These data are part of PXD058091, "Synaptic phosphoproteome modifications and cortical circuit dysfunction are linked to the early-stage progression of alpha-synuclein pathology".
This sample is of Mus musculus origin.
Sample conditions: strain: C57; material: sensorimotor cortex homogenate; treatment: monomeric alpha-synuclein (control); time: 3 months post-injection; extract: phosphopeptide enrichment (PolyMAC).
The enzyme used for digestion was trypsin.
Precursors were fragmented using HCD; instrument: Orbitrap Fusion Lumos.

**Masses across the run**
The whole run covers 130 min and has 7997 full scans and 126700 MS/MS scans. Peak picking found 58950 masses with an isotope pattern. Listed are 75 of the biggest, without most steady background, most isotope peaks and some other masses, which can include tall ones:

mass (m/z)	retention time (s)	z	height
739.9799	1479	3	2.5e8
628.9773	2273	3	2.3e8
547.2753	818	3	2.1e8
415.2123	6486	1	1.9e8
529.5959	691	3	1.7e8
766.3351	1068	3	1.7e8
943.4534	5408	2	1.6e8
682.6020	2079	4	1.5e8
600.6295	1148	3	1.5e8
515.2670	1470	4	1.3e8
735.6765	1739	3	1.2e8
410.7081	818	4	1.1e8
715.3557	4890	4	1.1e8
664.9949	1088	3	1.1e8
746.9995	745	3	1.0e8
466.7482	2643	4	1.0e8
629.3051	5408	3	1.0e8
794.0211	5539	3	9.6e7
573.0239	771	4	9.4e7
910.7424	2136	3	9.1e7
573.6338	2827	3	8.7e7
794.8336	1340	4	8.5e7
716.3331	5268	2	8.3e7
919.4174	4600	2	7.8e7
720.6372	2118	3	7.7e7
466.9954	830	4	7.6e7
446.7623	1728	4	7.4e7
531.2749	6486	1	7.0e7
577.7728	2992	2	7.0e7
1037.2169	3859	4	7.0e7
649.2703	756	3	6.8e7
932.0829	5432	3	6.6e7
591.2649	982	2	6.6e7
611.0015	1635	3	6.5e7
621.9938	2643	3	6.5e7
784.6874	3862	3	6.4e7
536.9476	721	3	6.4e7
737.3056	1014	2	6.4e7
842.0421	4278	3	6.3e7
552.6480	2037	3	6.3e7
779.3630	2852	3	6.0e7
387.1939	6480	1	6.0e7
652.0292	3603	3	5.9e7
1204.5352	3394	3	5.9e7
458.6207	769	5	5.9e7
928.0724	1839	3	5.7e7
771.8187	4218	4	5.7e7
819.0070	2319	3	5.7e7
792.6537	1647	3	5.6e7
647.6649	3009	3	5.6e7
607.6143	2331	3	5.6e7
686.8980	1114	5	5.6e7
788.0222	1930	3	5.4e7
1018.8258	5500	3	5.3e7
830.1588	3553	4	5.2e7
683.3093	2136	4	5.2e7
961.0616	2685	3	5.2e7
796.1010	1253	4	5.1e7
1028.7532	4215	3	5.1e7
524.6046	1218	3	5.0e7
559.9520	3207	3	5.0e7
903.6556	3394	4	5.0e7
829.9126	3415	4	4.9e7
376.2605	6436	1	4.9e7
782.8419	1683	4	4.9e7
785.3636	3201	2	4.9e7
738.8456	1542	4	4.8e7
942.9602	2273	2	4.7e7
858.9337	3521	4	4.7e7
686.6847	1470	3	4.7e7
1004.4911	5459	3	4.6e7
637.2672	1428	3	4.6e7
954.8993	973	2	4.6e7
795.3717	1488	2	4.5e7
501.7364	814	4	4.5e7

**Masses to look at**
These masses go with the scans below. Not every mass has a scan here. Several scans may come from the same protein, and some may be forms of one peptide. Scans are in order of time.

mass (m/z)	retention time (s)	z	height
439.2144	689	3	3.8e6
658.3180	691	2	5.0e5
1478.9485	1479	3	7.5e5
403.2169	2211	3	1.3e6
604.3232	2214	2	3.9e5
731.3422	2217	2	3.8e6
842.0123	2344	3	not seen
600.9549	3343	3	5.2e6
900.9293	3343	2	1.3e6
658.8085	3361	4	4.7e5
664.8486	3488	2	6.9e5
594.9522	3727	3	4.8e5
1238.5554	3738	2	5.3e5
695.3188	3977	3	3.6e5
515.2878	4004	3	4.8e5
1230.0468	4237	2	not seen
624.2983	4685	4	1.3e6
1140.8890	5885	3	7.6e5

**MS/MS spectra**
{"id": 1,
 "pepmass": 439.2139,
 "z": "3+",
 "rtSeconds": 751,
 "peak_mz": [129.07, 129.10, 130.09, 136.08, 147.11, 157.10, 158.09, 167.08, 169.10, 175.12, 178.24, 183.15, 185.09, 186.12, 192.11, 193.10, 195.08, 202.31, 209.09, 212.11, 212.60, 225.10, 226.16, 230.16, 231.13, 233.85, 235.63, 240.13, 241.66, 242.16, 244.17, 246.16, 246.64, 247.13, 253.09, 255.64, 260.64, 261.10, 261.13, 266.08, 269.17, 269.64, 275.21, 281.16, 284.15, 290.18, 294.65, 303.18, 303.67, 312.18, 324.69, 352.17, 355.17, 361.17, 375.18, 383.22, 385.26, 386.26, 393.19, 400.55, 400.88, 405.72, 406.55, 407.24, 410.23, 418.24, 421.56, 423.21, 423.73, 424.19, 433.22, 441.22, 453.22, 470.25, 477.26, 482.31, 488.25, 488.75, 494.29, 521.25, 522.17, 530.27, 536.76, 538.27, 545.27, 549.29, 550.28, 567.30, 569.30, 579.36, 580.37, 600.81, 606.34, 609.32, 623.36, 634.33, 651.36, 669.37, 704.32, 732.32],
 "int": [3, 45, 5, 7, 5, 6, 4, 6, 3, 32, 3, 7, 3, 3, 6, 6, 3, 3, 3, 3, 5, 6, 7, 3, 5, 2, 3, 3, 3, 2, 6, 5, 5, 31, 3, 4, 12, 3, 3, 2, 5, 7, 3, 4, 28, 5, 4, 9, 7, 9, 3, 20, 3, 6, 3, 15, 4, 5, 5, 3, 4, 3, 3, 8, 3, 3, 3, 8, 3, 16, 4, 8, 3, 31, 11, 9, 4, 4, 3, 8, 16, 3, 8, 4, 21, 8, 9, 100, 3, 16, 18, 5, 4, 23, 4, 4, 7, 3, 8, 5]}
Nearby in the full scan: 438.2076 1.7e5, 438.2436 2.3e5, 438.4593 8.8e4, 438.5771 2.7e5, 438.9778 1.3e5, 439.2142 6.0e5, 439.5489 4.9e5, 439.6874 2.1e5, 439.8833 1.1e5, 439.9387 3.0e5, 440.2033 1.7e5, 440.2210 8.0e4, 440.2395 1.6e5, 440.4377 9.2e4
ID: QSRS(ph)PLPSHAR
Match confidence: fairly high
Competing matches: nothing close
Fragment matches:
  175.12 y1
  246.16 y2
  383.22 y3
  192.11 y3(2+)
  470.25 y4
  235.63 y4(2+)
  567.30 y5
  284.15 y5(2+)
  158.09 y1-17
  453.22 y4-17
  549.29 y5-18
  550.28 y5-17
  355.17 b3-17
  441.22 b4-98
  522.17 b4-17
  261.10 b4-18(2+)
  538.27 b5-98
  269.64 b5-98(2+)
  651.36 b6-98
  732.32 b6-17
  406.55 precursor-98(3+)

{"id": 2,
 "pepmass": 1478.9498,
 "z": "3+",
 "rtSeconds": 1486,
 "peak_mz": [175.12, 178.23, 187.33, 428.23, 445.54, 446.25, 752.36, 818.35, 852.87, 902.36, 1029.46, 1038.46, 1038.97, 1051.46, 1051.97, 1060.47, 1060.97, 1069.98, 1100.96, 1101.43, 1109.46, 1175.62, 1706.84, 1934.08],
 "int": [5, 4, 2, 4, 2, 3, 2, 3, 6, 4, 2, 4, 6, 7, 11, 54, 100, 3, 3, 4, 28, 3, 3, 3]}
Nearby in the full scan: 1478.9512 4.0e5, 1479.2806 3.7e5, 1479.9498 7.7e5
ID: unknown

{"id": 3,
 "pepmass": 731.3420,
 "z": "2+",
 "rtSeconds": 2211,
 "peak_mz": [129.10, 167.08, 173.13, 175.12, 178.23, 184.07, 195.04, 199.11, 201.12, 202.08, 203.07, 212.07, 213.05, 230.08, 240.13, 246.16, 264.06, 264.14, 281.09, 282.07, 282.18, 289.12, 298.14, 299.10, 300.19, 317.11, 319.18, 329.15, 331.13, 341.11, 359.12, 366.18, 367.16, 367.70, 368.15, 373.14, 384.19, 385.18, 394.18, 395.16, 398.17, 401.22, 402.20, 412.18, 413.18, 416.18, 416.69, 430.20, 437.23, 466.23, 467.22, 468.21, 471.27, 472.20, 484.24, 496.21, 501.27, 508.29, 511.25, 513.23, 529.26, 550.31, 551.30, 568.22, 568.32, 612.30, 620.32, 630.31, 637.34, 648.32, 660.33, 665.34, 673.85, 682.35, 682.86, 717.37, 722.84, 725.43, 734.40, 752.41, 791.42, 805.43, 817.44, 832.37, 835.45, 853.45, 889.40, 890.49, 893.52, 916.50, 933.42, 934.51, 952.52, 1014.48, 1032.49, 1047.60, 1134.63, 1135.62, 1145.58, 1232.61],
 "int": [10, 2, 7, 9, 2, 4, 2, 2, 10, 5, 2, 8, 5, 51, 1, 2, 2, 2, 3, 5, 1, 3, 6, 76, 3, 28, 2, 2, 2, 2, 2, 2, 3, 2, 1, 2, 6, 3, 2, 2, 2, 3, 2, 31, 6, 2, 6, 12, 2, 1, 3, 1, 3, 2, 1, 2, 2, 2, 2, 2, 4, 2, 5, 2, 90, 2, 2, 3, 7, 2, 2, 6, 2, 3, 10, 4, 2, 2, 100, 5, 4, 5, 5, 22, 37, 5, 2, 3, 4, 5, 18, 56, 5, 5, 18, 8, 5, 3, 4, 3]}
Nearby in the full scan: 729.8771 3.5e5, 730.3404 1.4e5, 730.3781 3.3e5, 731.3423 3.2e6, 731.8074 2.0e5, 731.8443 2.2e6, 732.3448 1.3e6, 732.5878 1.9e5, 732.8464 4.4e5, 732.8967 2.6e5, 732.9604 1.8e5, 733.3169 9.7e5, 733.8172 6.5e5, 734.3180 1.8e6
ID: NDSIVTPS(ph)PPQAR
Match confidence: high
Competing matches: nothing close
Fragment matches:
  175.12 y1
  246.16 y2
  471.27 y4
  568.32 y5
  832.37 y7
  416.69 y7(2+)
  933.42 y8
  467.22 y8(2+)
  1032.49 y9
  1145.58 y10
  1232.61 y11
  230.08 b2
  317.11 b3
  430.20 b4
  529.26 b5
  630.31 b6
  551.30 y5-17
  637.34 y6-98
  319.18 y6-98(2+)
  734.40 y7-98
  367.70 y7-98(2+)
  835.45 y8-98
  934.51 y9-98
  1014.48 y9-18
  1047.60 y10-98
  1134.63 y11-98
  212.07 b2-18
  213.05 b2-17
  299.10 b3-18
  412.18 b4-18
  511.25 b5-18
  612.30 b6-18
  202.08 a2
  289.12 a3
  402.20 a4
  501.27 a5
  682.35 precursor-98(2+)
  173.13 SI-28 internal
  199.11 TP internal
  201.12 SI internal
  203.07 DS internal
  282.18 SIV-18 internal
  300.19 SIV internal

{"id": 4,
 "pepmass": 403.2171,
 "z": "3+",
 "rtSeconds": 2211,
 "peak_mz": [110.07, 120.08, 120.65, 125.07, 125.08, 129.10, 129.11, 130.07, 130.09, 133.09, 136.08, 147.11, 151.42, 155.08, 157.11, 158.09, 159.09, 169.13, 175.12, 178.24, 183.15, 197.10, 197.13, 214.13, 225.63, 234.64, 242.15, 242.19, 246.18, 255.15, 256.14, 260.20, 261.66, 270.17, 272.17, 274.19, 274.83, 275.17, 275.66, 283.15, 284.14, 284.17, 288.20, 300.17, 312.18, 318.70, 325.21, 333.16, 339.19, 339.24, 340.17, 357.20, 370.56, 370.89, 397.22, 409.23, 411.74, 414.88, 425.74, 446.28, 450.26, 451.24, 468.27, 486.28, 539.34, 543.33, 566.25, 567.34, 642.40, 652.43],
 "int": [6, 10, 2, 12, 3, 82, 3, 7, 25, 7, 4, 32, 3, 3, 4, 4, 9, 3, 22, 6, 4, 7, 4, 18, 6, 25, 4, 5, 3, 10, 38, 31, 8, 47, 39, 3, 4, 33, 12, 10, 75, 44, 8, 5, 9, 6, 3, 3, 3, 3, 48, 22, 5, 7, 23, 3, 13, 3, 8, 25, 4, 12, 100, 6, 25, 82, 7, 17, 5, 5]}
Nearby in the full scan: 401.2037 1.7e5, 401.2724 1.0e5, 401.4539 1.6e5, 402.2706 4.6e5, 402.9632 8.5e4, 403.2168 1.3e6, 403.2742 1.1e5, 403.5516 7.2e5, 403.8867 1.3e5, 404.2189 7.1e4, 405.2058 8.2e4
ID: RGS(ph)GKVPWLK
Match confidence: high
Competing matches: nothing close
Fragment matches:
  147.11 y1
  260.20 y2
  446.28 y3
  543.33 y4
  272.17 y4(2+)
  642.40 y5
  214.13 b2
  566.25 b5
  333.16 b6(2+)
  129.10 y1-18
  130.09 y1-17
  242.19 y2-18
  197.10 b2-17
  283.15 b3-98
  340.17 b4-98
  468.27 b5-98
  234.64 b5-98(2+)
  567.34 b6-98
  284.17 b6-98(2+)
  425.74 b8-98(2+)
  129.11 a1
  370.56 precursor-98(3+)
  256.14 PW-28 internal
  284.14 PW internal
  300.17 WL internal
  397.22 PWL internal
  159.09 Imm-W
  370.89 precursor-98(3+)+i

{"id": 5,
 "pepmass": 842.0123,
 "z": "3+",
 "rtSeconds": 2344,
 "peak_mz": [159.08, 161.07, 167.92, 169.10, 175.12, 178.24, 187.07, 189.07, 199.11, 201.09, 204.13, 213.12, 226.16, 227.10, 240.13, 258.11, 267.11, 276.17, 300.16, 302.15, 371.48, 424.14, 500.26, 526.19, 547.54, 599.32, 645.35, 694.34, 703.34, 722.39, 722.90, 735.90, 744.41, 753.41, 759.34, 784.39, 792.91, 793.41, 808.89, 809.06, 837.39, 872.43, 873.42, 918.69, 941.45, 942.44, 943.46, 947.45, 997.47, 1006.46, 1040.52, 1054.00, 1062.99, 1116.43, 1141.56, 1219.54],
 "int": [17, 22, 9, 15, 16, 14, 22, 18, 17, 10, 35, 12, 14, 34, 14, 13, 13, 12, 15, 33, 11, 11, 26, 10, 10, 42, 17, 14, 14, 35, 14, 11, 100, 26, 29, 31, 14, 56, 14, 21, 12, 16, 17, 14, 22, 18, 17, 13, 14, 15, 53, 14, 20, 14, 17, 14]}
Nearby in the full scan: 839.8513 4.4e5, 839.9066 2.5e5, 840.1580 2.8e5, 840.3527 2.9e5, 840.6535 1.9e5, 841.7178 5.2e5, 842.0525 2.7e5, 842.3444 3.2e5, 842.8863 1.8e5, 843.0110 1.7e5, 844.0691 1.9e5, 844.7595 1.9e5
ID: S(ph)S(ph)PVN(deam)NHSSPSQTPALC(cam)PPETR
Match confidence: very low
Competing matches: S(ph)S(ph)PVNN(deam)HSSPSQTPALC(cam)PPETR [very low]; SS(ph)PVNNHSS(ph)PSQTPALC(cam)PPETR picked at isotope +1 [very low]; S(ph)SPVNNHSS(ph)PSQTPALC(cam)PPETR picked at isotope +1 [very low]
Fragment matches (first sequence):
  175.12 y1
  276.17 y2
  599.32 y5
  300.16 y5(2+)
  759.34 y6
  872.43 y7
  943.46 y8
  1040.52 y9
  1141.56 y10
  997.47 y18(2+)
  1116.43 b20-17(2+)

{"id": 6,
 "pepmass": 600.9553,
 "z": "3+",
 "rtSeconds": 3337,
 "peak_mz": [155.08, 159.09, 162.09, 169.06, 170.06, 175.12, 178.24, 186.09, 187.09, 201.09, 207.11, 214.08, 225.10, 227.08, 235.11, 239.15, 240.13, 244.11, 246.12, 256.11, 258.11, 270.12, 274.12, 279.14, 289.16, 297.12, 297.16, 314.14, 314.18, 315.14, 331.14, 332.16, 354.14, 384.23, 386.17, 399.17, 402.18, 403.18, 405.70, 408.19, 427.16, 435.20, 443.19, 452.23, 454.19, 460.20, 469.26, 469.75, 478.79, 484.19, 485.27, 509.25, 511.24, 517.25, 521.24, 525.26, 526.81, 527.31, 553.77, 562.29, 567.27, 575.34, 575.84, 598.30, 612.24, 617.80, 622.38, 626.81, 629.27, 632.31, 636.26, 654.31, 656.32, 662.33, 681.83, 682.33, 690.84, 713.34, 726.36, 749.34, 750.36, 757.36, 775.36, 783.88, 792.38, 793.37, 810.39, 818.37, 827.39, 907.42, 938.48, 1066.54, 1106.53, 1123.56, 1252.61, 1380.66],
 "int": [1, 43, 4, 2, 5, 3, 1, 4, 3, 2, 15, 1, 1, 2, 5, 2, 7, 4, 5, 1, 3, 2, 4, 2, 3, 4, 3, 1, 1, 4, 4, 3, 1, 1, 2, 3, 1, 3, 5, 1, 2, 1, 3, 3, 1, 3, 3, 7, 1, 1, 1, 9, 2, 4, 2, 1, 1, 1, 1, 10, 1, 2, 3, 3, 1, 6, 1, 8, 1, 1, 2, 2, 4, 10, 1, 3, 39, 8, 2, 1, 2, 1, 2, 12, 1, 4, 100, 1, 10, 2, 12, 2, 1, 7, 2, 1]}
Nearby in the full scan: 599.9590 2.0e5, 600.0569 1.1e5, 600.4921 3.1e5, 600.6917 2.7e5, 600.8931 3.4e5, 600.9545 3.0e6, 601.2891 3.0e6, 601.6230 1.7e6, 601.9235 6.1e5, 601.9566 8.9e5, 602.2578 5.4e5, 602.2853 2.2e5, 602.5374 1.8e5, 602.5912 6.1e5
ID: FSWGAEGQKPGFGYGGR
Match confidence: high
Competing matches: nothing close
Fragment matches:
  175.12 y1
  289.16 y3
  452.23 y4
  509.25 y5
  656.32 y6
  713.34 y7
  810.39 y8
  405.70 y8(2+)
  938.48 y9
  469.75 y9(2+)
  1066.54 y10
  1123.56 y11
  562.29 y11(2+)
  1252.61 y12
  626.81 y12(2+)
  662.33 y13(2+)
  1380.66 y14
  690.84 y14(2+)
  783.88 y15(2+)
  827.39 y16(2+)
  235.11 b2
  435.20 y4-17
  793.37 y8-17
  525.26 y10-17(2+)
  1106.53 y11-17
  553.77 y11-17(2+)
  617.80 y12-18(2+)
  681.83 y14-18(2+)
  682.33 y14-17(2+)
  775.36 y15-17(2+)
  403.18 b3-18
  460.20 b4-18
  207.11 a2
  155.08 PG internal
  186.09 GQ internal
  201.09 AE internal
  244.11 WG internal
  246.12 SW-28 internal
  256.11 SW-18 internal
  258.11 GAE internal
  274.12 SW internal
  314.18 GQK internal
  331.14 SWG internal
  386.17 AEGQ internal
  402.18 SWGA internal
  159.09 Imm-W

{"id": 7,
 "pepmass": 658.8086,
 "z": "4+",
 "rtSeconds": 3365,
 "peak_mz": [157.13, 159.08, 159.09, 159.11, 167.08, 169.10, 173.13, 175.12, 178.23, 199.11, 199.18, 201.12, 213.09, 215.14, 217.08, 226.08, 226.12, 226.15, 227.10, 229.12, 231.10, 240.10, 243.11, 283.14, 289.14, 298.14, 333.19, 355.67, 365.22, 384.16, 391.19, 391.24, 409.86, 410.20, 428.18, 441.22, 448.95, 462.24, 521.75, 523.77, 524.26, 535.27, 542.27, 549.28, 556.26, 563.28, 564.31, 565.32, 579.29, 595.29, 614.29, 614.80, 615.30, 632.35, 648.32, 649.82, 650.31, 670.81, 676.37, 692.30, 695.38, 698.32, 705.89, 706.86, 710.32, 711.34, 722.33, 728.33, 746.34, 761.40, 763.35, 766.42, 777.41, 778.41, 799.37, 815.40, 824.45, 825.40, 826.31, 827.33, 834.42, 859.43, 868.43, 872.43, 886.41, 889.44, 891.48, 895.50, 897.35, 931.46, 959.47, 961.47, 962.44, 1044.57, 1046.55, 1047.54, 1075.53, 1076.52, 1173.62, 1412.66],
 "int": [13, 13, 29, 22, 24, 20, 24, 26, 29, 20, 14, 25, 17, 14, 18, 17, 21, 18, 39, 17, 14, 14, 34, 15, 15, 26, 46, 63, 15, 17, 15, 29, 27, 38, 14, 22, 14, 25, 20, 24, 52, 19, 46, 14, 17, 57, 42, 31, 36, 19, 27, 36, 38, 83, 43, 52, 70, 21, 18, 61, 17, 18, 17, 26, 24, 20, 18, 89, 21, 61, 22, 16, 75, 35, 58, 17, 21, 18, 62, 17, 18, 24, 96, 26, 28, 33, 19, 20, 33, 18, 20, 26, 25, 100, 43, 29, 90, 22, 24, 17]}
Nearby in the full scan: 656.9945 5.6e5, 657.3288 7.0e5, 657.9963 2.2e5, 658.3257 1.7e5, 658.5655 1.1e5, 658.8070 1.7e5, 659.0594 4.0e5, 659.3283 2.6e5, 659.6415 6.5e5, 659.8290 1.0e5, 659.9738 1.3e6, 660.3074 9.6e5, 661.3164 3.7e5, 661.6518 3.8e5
ID: RQS(ph)STADAPEAQHEPGITITEWK
Match confidence: low
Competing matches: RQSS(ph)TADAPEAQHEPGITITEWK [very low]; RQSST(ph)ADAPEAQHEPGITITEWK [very low]
The doubt is over which residue is modified.
Fragment matches (first sequence):
  333.19 y2
  462.24 y3
  563.28 y4
  676.37 y5
  777.41 y6
  1044.57 y9
  1173.62 y10
  868.43 y15(2+)
  579.29 y15(3+)
  961.47 y17(2+)
  826.31 b7
  897.35 b8
  711.34 y12-17(2+)
  859.43 y15-18(2+)
  441.22 b4-98
  542.27 b5-98
  728.33 b7-98
  799.37 b8-98
  692.30 PEAQHE internal
  159.09 Imm-W

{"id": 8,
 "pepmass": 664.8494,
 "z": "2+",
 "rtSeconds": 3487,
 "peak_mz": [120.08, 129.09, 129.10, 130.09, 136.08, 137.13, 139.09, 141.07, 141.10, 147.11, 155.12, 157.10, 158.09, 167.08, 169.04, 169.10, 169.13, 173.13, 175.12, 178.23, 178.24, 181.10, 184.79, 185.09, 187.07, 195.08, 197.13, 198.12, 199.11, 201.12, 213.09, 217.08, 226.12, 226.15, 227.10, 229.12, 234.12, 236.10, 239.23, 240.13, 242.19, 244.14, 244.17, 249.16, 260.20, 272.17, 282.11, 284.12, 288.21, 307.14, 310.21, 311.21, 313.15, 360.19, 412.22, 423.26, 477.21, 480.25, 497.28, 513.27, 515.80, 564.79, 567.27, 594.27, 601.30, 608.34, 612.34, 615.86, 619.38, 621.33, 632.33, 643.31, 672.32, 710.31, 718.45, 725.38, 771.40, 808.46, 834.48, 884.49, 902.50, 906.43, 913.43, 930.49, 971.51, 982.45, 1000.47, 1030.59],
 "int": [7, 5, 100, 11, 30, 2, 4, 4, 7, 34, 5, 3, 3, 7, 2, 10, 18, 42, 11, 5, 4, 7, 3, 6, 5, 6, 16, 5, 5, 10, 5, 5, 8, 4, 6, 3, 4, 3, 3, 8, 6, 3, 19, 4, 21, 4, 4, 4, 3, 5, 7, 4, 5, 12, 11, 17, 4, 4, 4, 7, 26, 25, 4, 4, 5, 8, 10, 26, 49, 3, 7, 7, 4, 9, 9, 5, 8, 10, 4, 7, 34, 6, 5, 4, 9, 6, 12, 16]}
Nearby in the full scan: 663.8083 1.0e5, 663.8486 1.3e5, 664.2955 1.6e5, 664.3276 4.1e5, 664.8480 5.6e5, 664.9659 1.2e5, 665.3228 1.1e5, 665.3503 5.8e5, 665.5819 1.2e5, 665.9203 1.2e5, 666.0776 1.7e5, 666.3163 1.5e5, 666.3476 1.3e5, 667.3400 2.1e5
ID: SIKS(ph)DVPVYLK
Match confidence: high
Competing matches: nothing close
Fragment matches:
  147.11 y1
  260.20 y2
  423.26 y3
  619.38 y5
  718.45 y6
  1000.47 y8
  564.79 y9(2+)
  621.33 y10(2+)
  201.12 b2
  710.31 b6
  906.43 b8
  129.10 y1-18
  130.09 y1-17
  242.19 y2-18
  902.50 y8-98
  982.45 y8-18
  1030.59 y9-98
  515.80 y9-98(2+)
  311.21 b3-18
  513.27 b5-98
  612.34 b6-98
  808.46 b8-98
  971.51 b9-98
  173.13 a2
  615.86 precursor-98(2+)
  169.13 VP-28 internal
  197.13 VP internal
  360.19 PVY internal
  136.08 Imm-Y

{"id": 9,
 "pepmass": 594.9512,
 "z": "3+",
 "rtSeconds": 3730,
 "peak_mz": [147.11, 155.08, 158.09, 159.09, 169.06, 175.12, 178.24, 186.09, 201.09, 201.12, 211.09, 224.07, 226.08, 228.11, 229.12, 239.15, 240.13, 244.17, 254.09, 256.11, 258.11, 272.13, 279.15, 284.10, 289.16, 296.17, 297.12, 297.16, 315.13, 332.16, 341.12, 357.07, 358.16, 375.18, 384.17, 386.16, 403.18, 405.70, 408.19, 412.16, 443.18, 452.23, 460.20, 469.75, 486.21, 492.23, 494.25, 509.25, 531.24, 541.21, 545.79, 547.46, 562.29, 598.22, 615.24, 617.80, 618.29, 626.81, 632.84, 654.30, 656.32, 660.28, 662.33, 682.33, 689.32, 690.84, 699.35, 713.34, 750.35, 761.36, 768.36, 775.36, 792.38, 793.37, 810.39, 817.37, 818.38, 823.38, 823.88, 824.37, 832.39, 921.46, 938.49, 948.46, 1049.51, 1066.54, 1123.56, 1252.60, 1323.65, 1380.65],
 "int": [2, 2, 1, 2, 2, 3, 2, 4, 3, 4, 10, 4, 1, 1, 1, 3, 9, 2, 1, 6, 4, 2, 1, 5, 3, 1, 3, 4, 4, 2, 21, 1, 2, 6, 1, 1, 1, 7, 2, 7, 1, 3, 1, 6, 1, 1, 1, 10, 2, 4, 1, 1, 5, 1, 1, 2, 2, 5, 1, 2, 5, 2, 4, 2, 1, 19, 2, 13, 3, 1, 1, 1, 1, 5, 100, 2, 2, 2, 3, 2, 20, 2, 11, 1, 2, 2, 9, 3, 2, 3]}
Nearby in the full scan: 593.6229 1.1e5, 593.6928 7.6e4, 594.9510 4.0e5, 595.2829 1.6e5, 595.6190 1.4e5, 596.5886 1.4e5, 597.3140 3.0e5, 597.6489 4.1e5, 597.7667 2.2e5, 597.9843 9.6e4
Compared with scan 6, the neutral mass is about 18.01 Da lighter. The peaks in common include scan 6's y9(2+), y10, y11, y11(2+), y12, y12(2+), y13(2+) and y14(2+). Shifted by that mass, divided by the ion's charge: that scan's y16(2+) to 818.38.
ID: FS(-h2o)WGAEGQKPGFGYGGR
Match confidence: fairly high
Competing matches: nothing close
Fragment matches:
  175.12 y1
  289.16 y3
  452.23 y4
  509.25 y5
  656.32 y6
  713.34 y7
  810.39 y8
  405.70 y8(2+)
  938.49 y9
  469.75 y9(2+)
  1066.54 y10
  1123.56 y11
  562.29 y11(2+)
  1252.60 y12
  626.81 y12(2+)
  1323.65 y13
  662.33 y13(2+)
  690.84 y14(2+)
  818.38 y16(2+)
  403.18 b3
  460.20 b4
  531.24 b5
  660.28 b6
  158.09 y1-17
  272.13 y3-17
  793.37 y8-17
  921.46 y9-17
  1049.51 y10-17
  617.80 y12-18(2+)
  618.29 y12-17(2+)
  682.33 y14-17(2+)
  775.36 y15-17(2+)
  375.18 a3
  155.08 PG internal
  186.09 GQ internal
  201.09 AE internal
  228.11 S(-h2o)W-28 internal
  256.11 S(-h2o)W internal
  258.11 GAE internal
  297.12 EGQ-18 internal
  315.13 EGQ internal
  384.17 S(-h2o)WGA internal
  159.09 Imm-W

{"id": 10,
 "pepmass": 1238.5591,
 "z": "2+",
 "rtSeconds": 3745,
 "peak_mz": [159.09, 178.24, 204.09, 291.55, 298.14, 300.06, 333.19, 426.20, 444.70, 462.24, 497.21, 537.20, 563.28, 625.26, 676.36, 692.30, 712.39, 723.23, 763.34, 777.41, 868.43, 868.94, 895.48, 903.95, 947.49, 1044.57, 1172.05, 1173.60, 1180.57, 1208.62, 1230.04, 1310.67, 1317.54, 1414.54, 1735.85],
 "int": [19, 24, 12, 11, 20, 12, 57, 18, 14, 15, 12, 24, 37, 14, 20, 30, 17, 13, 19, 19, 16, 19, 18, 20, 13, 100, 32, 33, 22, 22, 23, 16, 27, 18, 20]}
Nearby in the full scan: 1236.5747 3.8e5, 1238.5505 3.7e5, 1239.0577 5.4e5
ID: QS(ph)STADAPEAQHEPGITITEWK
Match confidence: very low
Competing matches: QSS(ph)TADAPEAQHEPGITITEWK [very low]; QSST(ph)ADAPEAQHEPGITITEWK [very low]
The doubt is over which residue is modified.
Fragment matches (first sequence):
  333.19 y2
  462.24 y3
  563.28 y4
  676.36 y5
  777.41 y6
  1044.57 y9
  1173.60 y10
  1310.67 y11
  1735.85 y15
  868.43 y15(2+)
  903.95 y16(2+)
  723.23 b7-18
  1414.54 b13-18
  1230.04 precursor-17(2+)
  426.20 PEAQ internal
  159.09 Imm-W
  868.94 y15(2+)+i

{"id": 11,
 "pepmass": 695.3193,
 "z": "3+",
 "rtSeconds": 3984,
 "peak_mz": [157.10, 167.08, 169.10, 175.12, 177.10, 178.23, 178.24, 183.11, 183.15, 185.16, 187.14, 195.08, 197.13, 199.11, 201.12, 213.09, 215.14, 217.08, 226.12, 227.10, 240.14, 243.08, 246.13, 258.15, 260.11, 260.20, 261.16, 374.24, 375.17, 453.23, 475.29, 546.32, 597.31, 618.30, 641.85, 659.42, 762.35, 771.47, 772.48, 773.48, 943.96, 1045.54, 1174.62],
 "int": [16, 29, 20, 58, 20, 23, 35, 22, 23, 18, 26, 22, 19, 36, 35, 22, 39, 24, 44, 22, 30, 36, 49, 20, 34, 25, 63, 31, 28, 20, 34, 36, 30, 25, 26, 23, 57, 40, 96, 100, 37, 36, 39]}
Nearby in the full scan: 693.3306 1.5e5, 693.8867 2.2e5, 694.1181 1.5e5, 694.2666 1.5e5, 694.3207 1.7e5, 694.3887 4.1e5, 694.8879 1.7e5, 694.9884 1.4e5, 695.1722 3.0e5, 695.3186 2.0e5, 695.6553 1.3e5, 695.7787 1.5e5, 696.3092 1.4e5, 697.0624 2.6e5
ID: VC(cam)IDSEHSS(ph)DTLLATLNK picked at isotope +1
Match confidence: very low
Competing matches: VC(cam)IDSEHS(ph)SDTLLATLNK picked at isotope +1 [very low]; VC(cam)IDS(ph)EHSSDTLLATLNK picked at isotope +1 [very low]; VC(cam)IDSEHSSDT(ph)LLATLNK picked at isotope +1 [very low]
The doubt is over which residue is modified.
Fragment matches (first sequence):
  261.16 y2
  374.24 y3
  475.29 y4
  546.32 y5
  260.11 b2

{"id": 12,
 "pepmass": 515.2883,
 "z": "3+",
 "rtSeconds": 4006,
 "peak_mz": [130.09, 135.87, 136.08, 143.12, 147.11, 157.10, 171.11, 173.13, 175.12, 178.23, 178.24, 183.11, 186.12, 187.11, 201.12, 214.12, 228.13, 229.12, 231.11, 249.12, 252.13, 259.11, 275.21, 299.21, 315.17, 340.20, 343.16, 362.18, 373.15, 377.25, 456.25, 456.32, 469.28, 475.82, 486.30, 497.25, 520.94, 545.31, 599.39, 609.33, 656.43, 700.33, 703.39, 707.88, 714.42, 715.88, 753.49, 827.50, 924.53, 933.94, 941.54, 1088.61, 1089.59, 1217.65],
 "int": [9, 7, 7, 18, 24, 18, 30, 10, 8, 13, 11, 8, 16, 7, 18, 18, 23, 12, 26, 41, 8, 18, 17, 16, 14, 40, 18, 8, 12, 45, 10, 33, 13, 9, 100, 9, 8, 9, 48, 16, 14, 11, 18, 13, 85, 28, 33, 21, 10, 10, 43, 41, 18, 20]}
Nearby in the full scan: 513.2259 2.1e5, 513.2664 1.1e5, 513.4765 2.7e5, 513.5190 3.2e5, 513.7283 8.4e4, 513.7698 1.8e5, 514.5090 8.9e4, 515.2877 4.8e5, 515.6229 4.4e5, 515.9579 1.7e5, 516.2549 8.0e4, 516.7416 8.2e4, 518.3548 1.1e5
ID: LGGVEFNIDLPNKK
Match confidence: high
Competing matches: nothing close
Fragment matches:
  147.11 y1
  275.21 y2
  486.30 y4
  599.39 y5
  714.42 y6
  827.50 y7
  941.54 y8
  1088.61 y9
  1217.65 y10
  609.33 y10(2+)
  715.88 y13(2+)
  171.11 b2
  228.13 b3
  130.09 y1-17
  469.28 y4-17
  924.53 y8-17
  700.33 b7-17
  143.12 a2
  157.10 GV internal
  201.12 VE-28 internal
  214.12 GGV internal
  229.12 VE internal
  340.20 PNK internal
  343.16 NID internal

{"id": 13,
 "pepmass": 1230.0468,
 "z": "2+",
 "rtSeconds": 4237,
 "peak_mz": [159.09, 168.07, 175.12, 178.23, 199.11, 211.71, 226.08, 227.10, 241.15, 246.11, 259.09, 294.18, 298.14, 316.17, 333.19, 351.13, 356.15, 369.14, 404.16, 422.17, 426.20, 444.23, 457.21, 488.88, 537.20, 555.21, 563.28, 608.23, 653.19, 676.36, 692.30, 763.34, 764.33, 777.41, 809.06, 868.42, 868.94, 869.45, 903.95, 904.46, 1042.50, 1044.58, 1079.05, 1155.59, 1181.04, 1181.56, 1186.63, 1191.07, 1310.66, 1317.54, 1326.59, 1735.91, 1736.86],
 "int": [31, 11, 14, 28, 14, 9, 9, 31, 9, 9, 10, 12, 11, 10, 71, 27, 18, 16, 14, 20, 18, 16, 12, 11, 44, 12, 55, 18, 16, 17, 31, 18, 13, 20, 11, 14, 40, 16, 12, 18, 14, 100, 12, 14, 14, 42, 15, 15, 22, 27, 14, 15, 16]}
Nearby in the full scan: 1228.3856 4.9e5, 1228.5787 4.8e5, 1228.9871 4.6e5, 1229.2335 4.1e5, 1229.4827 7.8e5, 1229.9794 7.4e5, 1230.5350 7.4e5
ID: (pyro)-QSST(ph)ADAPEAQHEPGITITEWK
Match confidence: very low
Competing matches: (pyro)-QS(ph)STADAPEAQHEPGITITEWK [very low]; (pyro)-QSS(ph)TADAPEAQHEPGITITEWK [very low]
The doubt is over which residue is modified.
Fragment matches (first sequence):
  333.19 y2
  563.28 y4
  676.36 y5
  777.41 y6
  1044.58 y9
  1310.66 y11
  903.95 y16(2+)
  653.19 b6
  316.17 y2-17
  444.23 y3-18
  1155.59 y10-18
  369.14 b4-98
  555.21 b6-98
  1317.54 b13-98
  1181.04 precursor-98(2+)
  199.11 PE-28 internal
  227.10 PE internal
  298.14 APE internal
  426.20 PEAQ internal
  692.30 PEAQHE internal
  159.09 Imm-W
  904.46 y16(2+)+i

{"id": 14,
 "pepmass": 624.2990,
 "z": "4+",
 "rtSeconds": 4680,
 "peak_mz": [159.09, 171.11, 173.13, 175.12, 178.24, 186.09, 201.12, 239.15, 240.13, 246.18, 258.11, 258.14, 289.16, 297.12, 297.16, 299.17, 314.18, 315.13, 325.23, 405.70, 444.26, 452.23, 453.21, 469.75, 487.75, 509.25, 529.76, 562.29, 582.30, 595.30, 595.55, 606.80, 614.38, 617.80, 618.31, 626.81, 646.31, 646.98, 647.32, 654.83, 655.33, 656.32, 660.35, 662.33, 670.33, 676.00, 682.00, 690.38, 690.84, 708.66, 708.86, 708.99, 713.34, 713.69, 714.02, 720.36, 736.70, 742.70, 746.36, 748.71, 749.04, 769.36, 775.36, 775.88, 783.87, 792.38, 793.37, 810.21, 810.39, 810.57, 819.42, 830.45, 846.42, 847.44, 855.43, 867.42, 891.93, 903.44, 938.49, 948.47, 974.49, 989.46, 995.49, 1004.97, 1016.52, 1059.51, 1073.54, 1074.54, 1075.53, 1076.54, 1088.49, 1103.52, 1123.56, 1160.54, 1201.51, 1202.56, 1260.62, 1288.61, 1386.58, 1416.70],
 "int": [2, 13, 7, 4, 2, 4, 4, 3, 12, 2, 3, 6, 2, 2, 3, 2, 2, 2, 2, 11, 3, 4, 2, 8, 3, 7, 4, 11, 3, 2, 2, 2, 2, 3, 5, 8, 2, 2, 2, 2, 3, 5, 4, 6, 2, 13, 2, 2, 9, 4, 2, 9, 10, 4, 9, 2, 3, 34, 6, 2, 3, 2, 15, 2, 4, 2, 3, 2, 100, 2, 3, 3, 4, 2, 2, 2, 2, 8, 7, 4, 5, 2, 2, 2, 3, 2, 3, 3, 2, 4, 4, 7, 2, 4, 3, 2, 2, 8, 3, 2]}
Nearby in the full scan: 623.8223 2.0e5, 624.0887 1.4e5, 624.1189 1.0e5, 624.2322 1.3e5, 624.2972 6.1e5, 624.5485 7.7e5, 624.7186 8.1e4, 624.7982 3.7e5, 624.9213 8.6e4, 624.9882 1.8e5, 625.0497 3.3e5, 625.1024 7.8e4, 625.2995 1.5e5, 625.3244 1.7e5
Relative to scan 6, the neutral mass is about 693.32 Da heavier. Recurring here: scan 6's y8(2+), y9, y9(2+), y11(2+), y12(2+), y13(2+), y14(2+) and y15(2+).
ID: GLSLSRFS(ph)WGAEGQKPGFGYGGR
Match confidence: medium
Competing matches: GLSLS(ph)RFSWGAEGQKPGFGYGGR [very low]
The doubt is over which residue is modified.
Fragment matches (first sequence):
  175.12 y1
  289.16 y3
  452.23 y4
  509.25 y5
  656.32 y6
  713.34 y7
  810.39 y8
  405.70 y8(2+)
  938.49 y9
  469.75 y9(2+)
  562.29 y11(2+)
  626.81 y12(2+)
  662.33 y13(2+)
  690.84 y14(2+)
  783.87 y15(2+)
  708.66 y19(3+)
  746.36 y20(3+)
  775.36 y21(3+)
  171.11 b2
  258.14 b3
  1160.54 b22(2+)
  793.37 y8-17
  617.80 y12-18(2+)
  891.93 y17-98(2+)
  240.13 b3-18
  299.17 b6-17(2+)
  830.45 b8-98
  173.13 LS-28 internal
  186.09 GQ internal
  201.12 LS internal
  258.11 GAE internal
  297.12 EGQ-18 internal
  314.18 GQK internal
  315.13 EGQ internal
  444.26 SLSR internal
  159.09 Imm-W
  618.31 y12-18(2+)+i
  708.99 y19(3+)+i

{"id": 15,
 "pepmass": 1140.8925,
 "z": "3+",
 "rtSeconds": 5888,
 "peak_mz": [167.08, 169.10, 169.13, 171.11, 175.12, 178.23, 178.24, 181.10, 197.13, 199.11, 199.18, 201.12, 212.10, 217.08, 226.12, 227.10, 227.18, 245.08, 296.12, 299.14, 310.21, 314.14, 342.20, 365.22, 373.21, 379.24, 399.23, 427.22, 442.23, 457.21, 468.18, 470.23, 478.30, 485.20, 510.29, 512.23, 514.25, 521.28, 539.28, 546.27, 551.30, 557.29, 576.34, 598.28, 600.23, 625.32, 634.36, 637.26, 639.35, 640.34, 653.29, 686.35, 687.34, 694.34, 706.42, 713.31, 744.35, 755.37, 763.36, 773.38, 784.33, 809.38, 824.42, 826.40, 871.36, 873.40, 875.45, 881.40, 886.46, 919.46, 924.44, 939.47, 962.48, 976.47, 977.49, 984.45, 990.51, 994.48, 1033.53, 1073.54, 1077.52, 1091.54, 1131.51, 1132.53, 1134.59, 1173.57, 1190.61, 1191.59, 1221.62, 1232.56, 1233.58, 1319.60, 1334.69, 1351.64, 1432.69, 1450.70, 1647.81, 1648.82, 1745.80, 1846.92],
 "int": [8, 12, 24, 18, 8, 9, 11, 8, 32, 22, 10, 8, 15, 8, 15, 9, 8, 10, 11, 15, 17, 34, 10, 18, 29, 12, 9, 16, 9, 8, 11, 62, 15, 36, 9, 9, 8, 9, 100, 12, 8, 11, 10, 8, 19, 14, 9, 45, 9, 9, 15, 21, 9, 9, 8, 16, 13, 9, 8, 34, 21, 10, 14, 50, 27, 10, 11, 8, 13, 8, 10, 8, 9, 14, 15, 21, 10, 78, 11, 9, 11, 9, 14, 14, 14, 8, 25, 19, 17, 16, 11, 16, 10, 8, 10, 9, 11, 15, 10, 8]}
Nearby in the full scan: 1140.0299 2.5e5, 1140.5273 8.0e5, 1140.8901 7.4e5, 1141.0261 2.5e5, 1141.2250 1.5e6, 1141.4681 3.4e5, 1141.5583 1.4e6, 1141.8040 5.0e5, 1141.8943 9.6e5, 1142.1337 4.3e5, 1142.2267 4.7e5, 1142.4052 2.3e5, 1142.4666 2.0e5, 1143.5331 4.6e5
ID: ILDPNSGEPAPVLSSPTPTDLSTFLSFPS(ph)PEK
Match confidence: high
Competing matches: nothing close
Fragment matches:
  373.21 y3
  637.26 y5
  784.33 y6
  871.36 y7
  984.45 y8
  1131.51 y9
  1232.56 y10
  1319.60 y11
  1745.80 y15
  873.40 y15(2+)
  227.18 b2
  342.20 b3
  826.40 b8
  994.48 b10
  1091.54 b11
  1190.61 b12
  442.23 y4-98
  539.28 y5-98
  686.35 y6-98
  773.38 y7-98
  886.46 y8-98
  1033.53 y9-98
  1134.59 y10-98
  1221.62 y11-98
  1334.69 y12-98
  824.42 y15-98(2+)
  976.47 b10-18
  1073.54 b11-18
  1173.57 b12-17
  199.18 a2
  169.10 PA internal
  169.13 PV-28 internal
  171.11 PT-28 internal
  181.10 PT-18 internal
  197.13 PV internal
  199.11 PT internal
  201.12 LS internal
  212.10 PN internal
  217.08 TD internal
  227.10 EP internal
  296.12 PTD-18 internal
  299.14 PNS internal
  310.21 PVL internal
  314.14 PTD internal
  365.22 PAPV internal
  427.22 PTDL internal
  478.30 PAPVL internal
  485.20 PNSGE internal
  512.23 PTPTD internal
  514.25 PTDLS internal
  625.32 PTPTDL internal

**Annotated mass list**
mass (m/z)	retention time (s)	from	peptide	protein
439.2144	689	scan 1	QSRS(ph)PLPSHAR	Mbp
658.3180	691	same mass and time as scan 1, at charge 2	QSRS(ph)PLPSHAR	Mbp
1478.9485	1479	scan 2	not assigned	-
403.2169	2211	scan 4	RGS(ph)GKVPWLK	Mbp
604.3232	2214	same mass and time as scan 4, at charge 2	RGS(ph)GKVPWLK	Mbp
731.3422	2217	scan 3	NDSIVTPS(ph)PPQAR	Mff
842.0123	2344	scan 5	S(ph)S(ph)PVN(deam)NHSSPSQTPALC(cam)PPETR (only a guess)	Cep170, if the peptide is right
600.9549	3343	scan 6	FSWGAEGQKPGFGYGGR	Mbp (or a close relative)
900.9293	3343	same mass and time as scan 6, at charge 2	FSWGAEGQKPGFGYGGR	Mbp (or a close relative)
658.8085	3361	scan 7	RQS(ph)STADAPEAQHEPGITITEWK (site uncertain)	Phkb
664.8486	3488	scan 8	SIKS(ph)DVPVYLK	Cep170
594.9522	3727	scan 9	FS(-h2o)WGAEGQKPGFGYGGR	Mbp (or a close relative)
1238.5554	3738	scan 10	QS(ph)STADAPEAQHEPGITITEWK (site uncertain)	Phkb
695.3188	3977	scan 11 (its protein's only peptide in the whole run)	VC(cam)IDSEHSS(ph)DTLLATLNK picked at isotope +1 (site uncertain)	Atox1 (rests on one peptide)
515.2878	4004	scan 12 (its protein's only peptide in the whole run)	LGGVEFNIDLPNKK	Atox1 (rests on one peptide)
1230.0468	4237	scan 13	(pyro)-QSST(ph)ADAPEAQHEPGITITEWK (site uncertain)	Phkb
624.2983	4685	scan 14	GLSLSRFS(ph)WGAEGQKPGFGYGGR (site uncertain)	Mbp (or a close relative)
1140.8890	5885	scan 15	ILDPNSGEPAPVLSSPTPTDLSTFLSFPS(ph)PEK	Rangap1

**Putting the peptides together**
- Scans 1, 4, 6, 9 and 14: 4 peptides of Isoform 4 of Myelin basic protein (Mbp, P04370-4). These scans cover residues 53-73 and 132-154 of its 195 residues. 2 of the peptides could also come from a close relative.
- Scans 7, 10 and 13: 2 peptides of Phosphorylase b kinase regulatory subunit beta (Phkb, Q7TSH2). These scans cover residues 690-712 of its 1085 residues.
- Scans 11 and 12: 2 peptides of Copper transport protein ATOX1 (Atox1, O08997). These scans cover residues 26-57 of its 68 residues.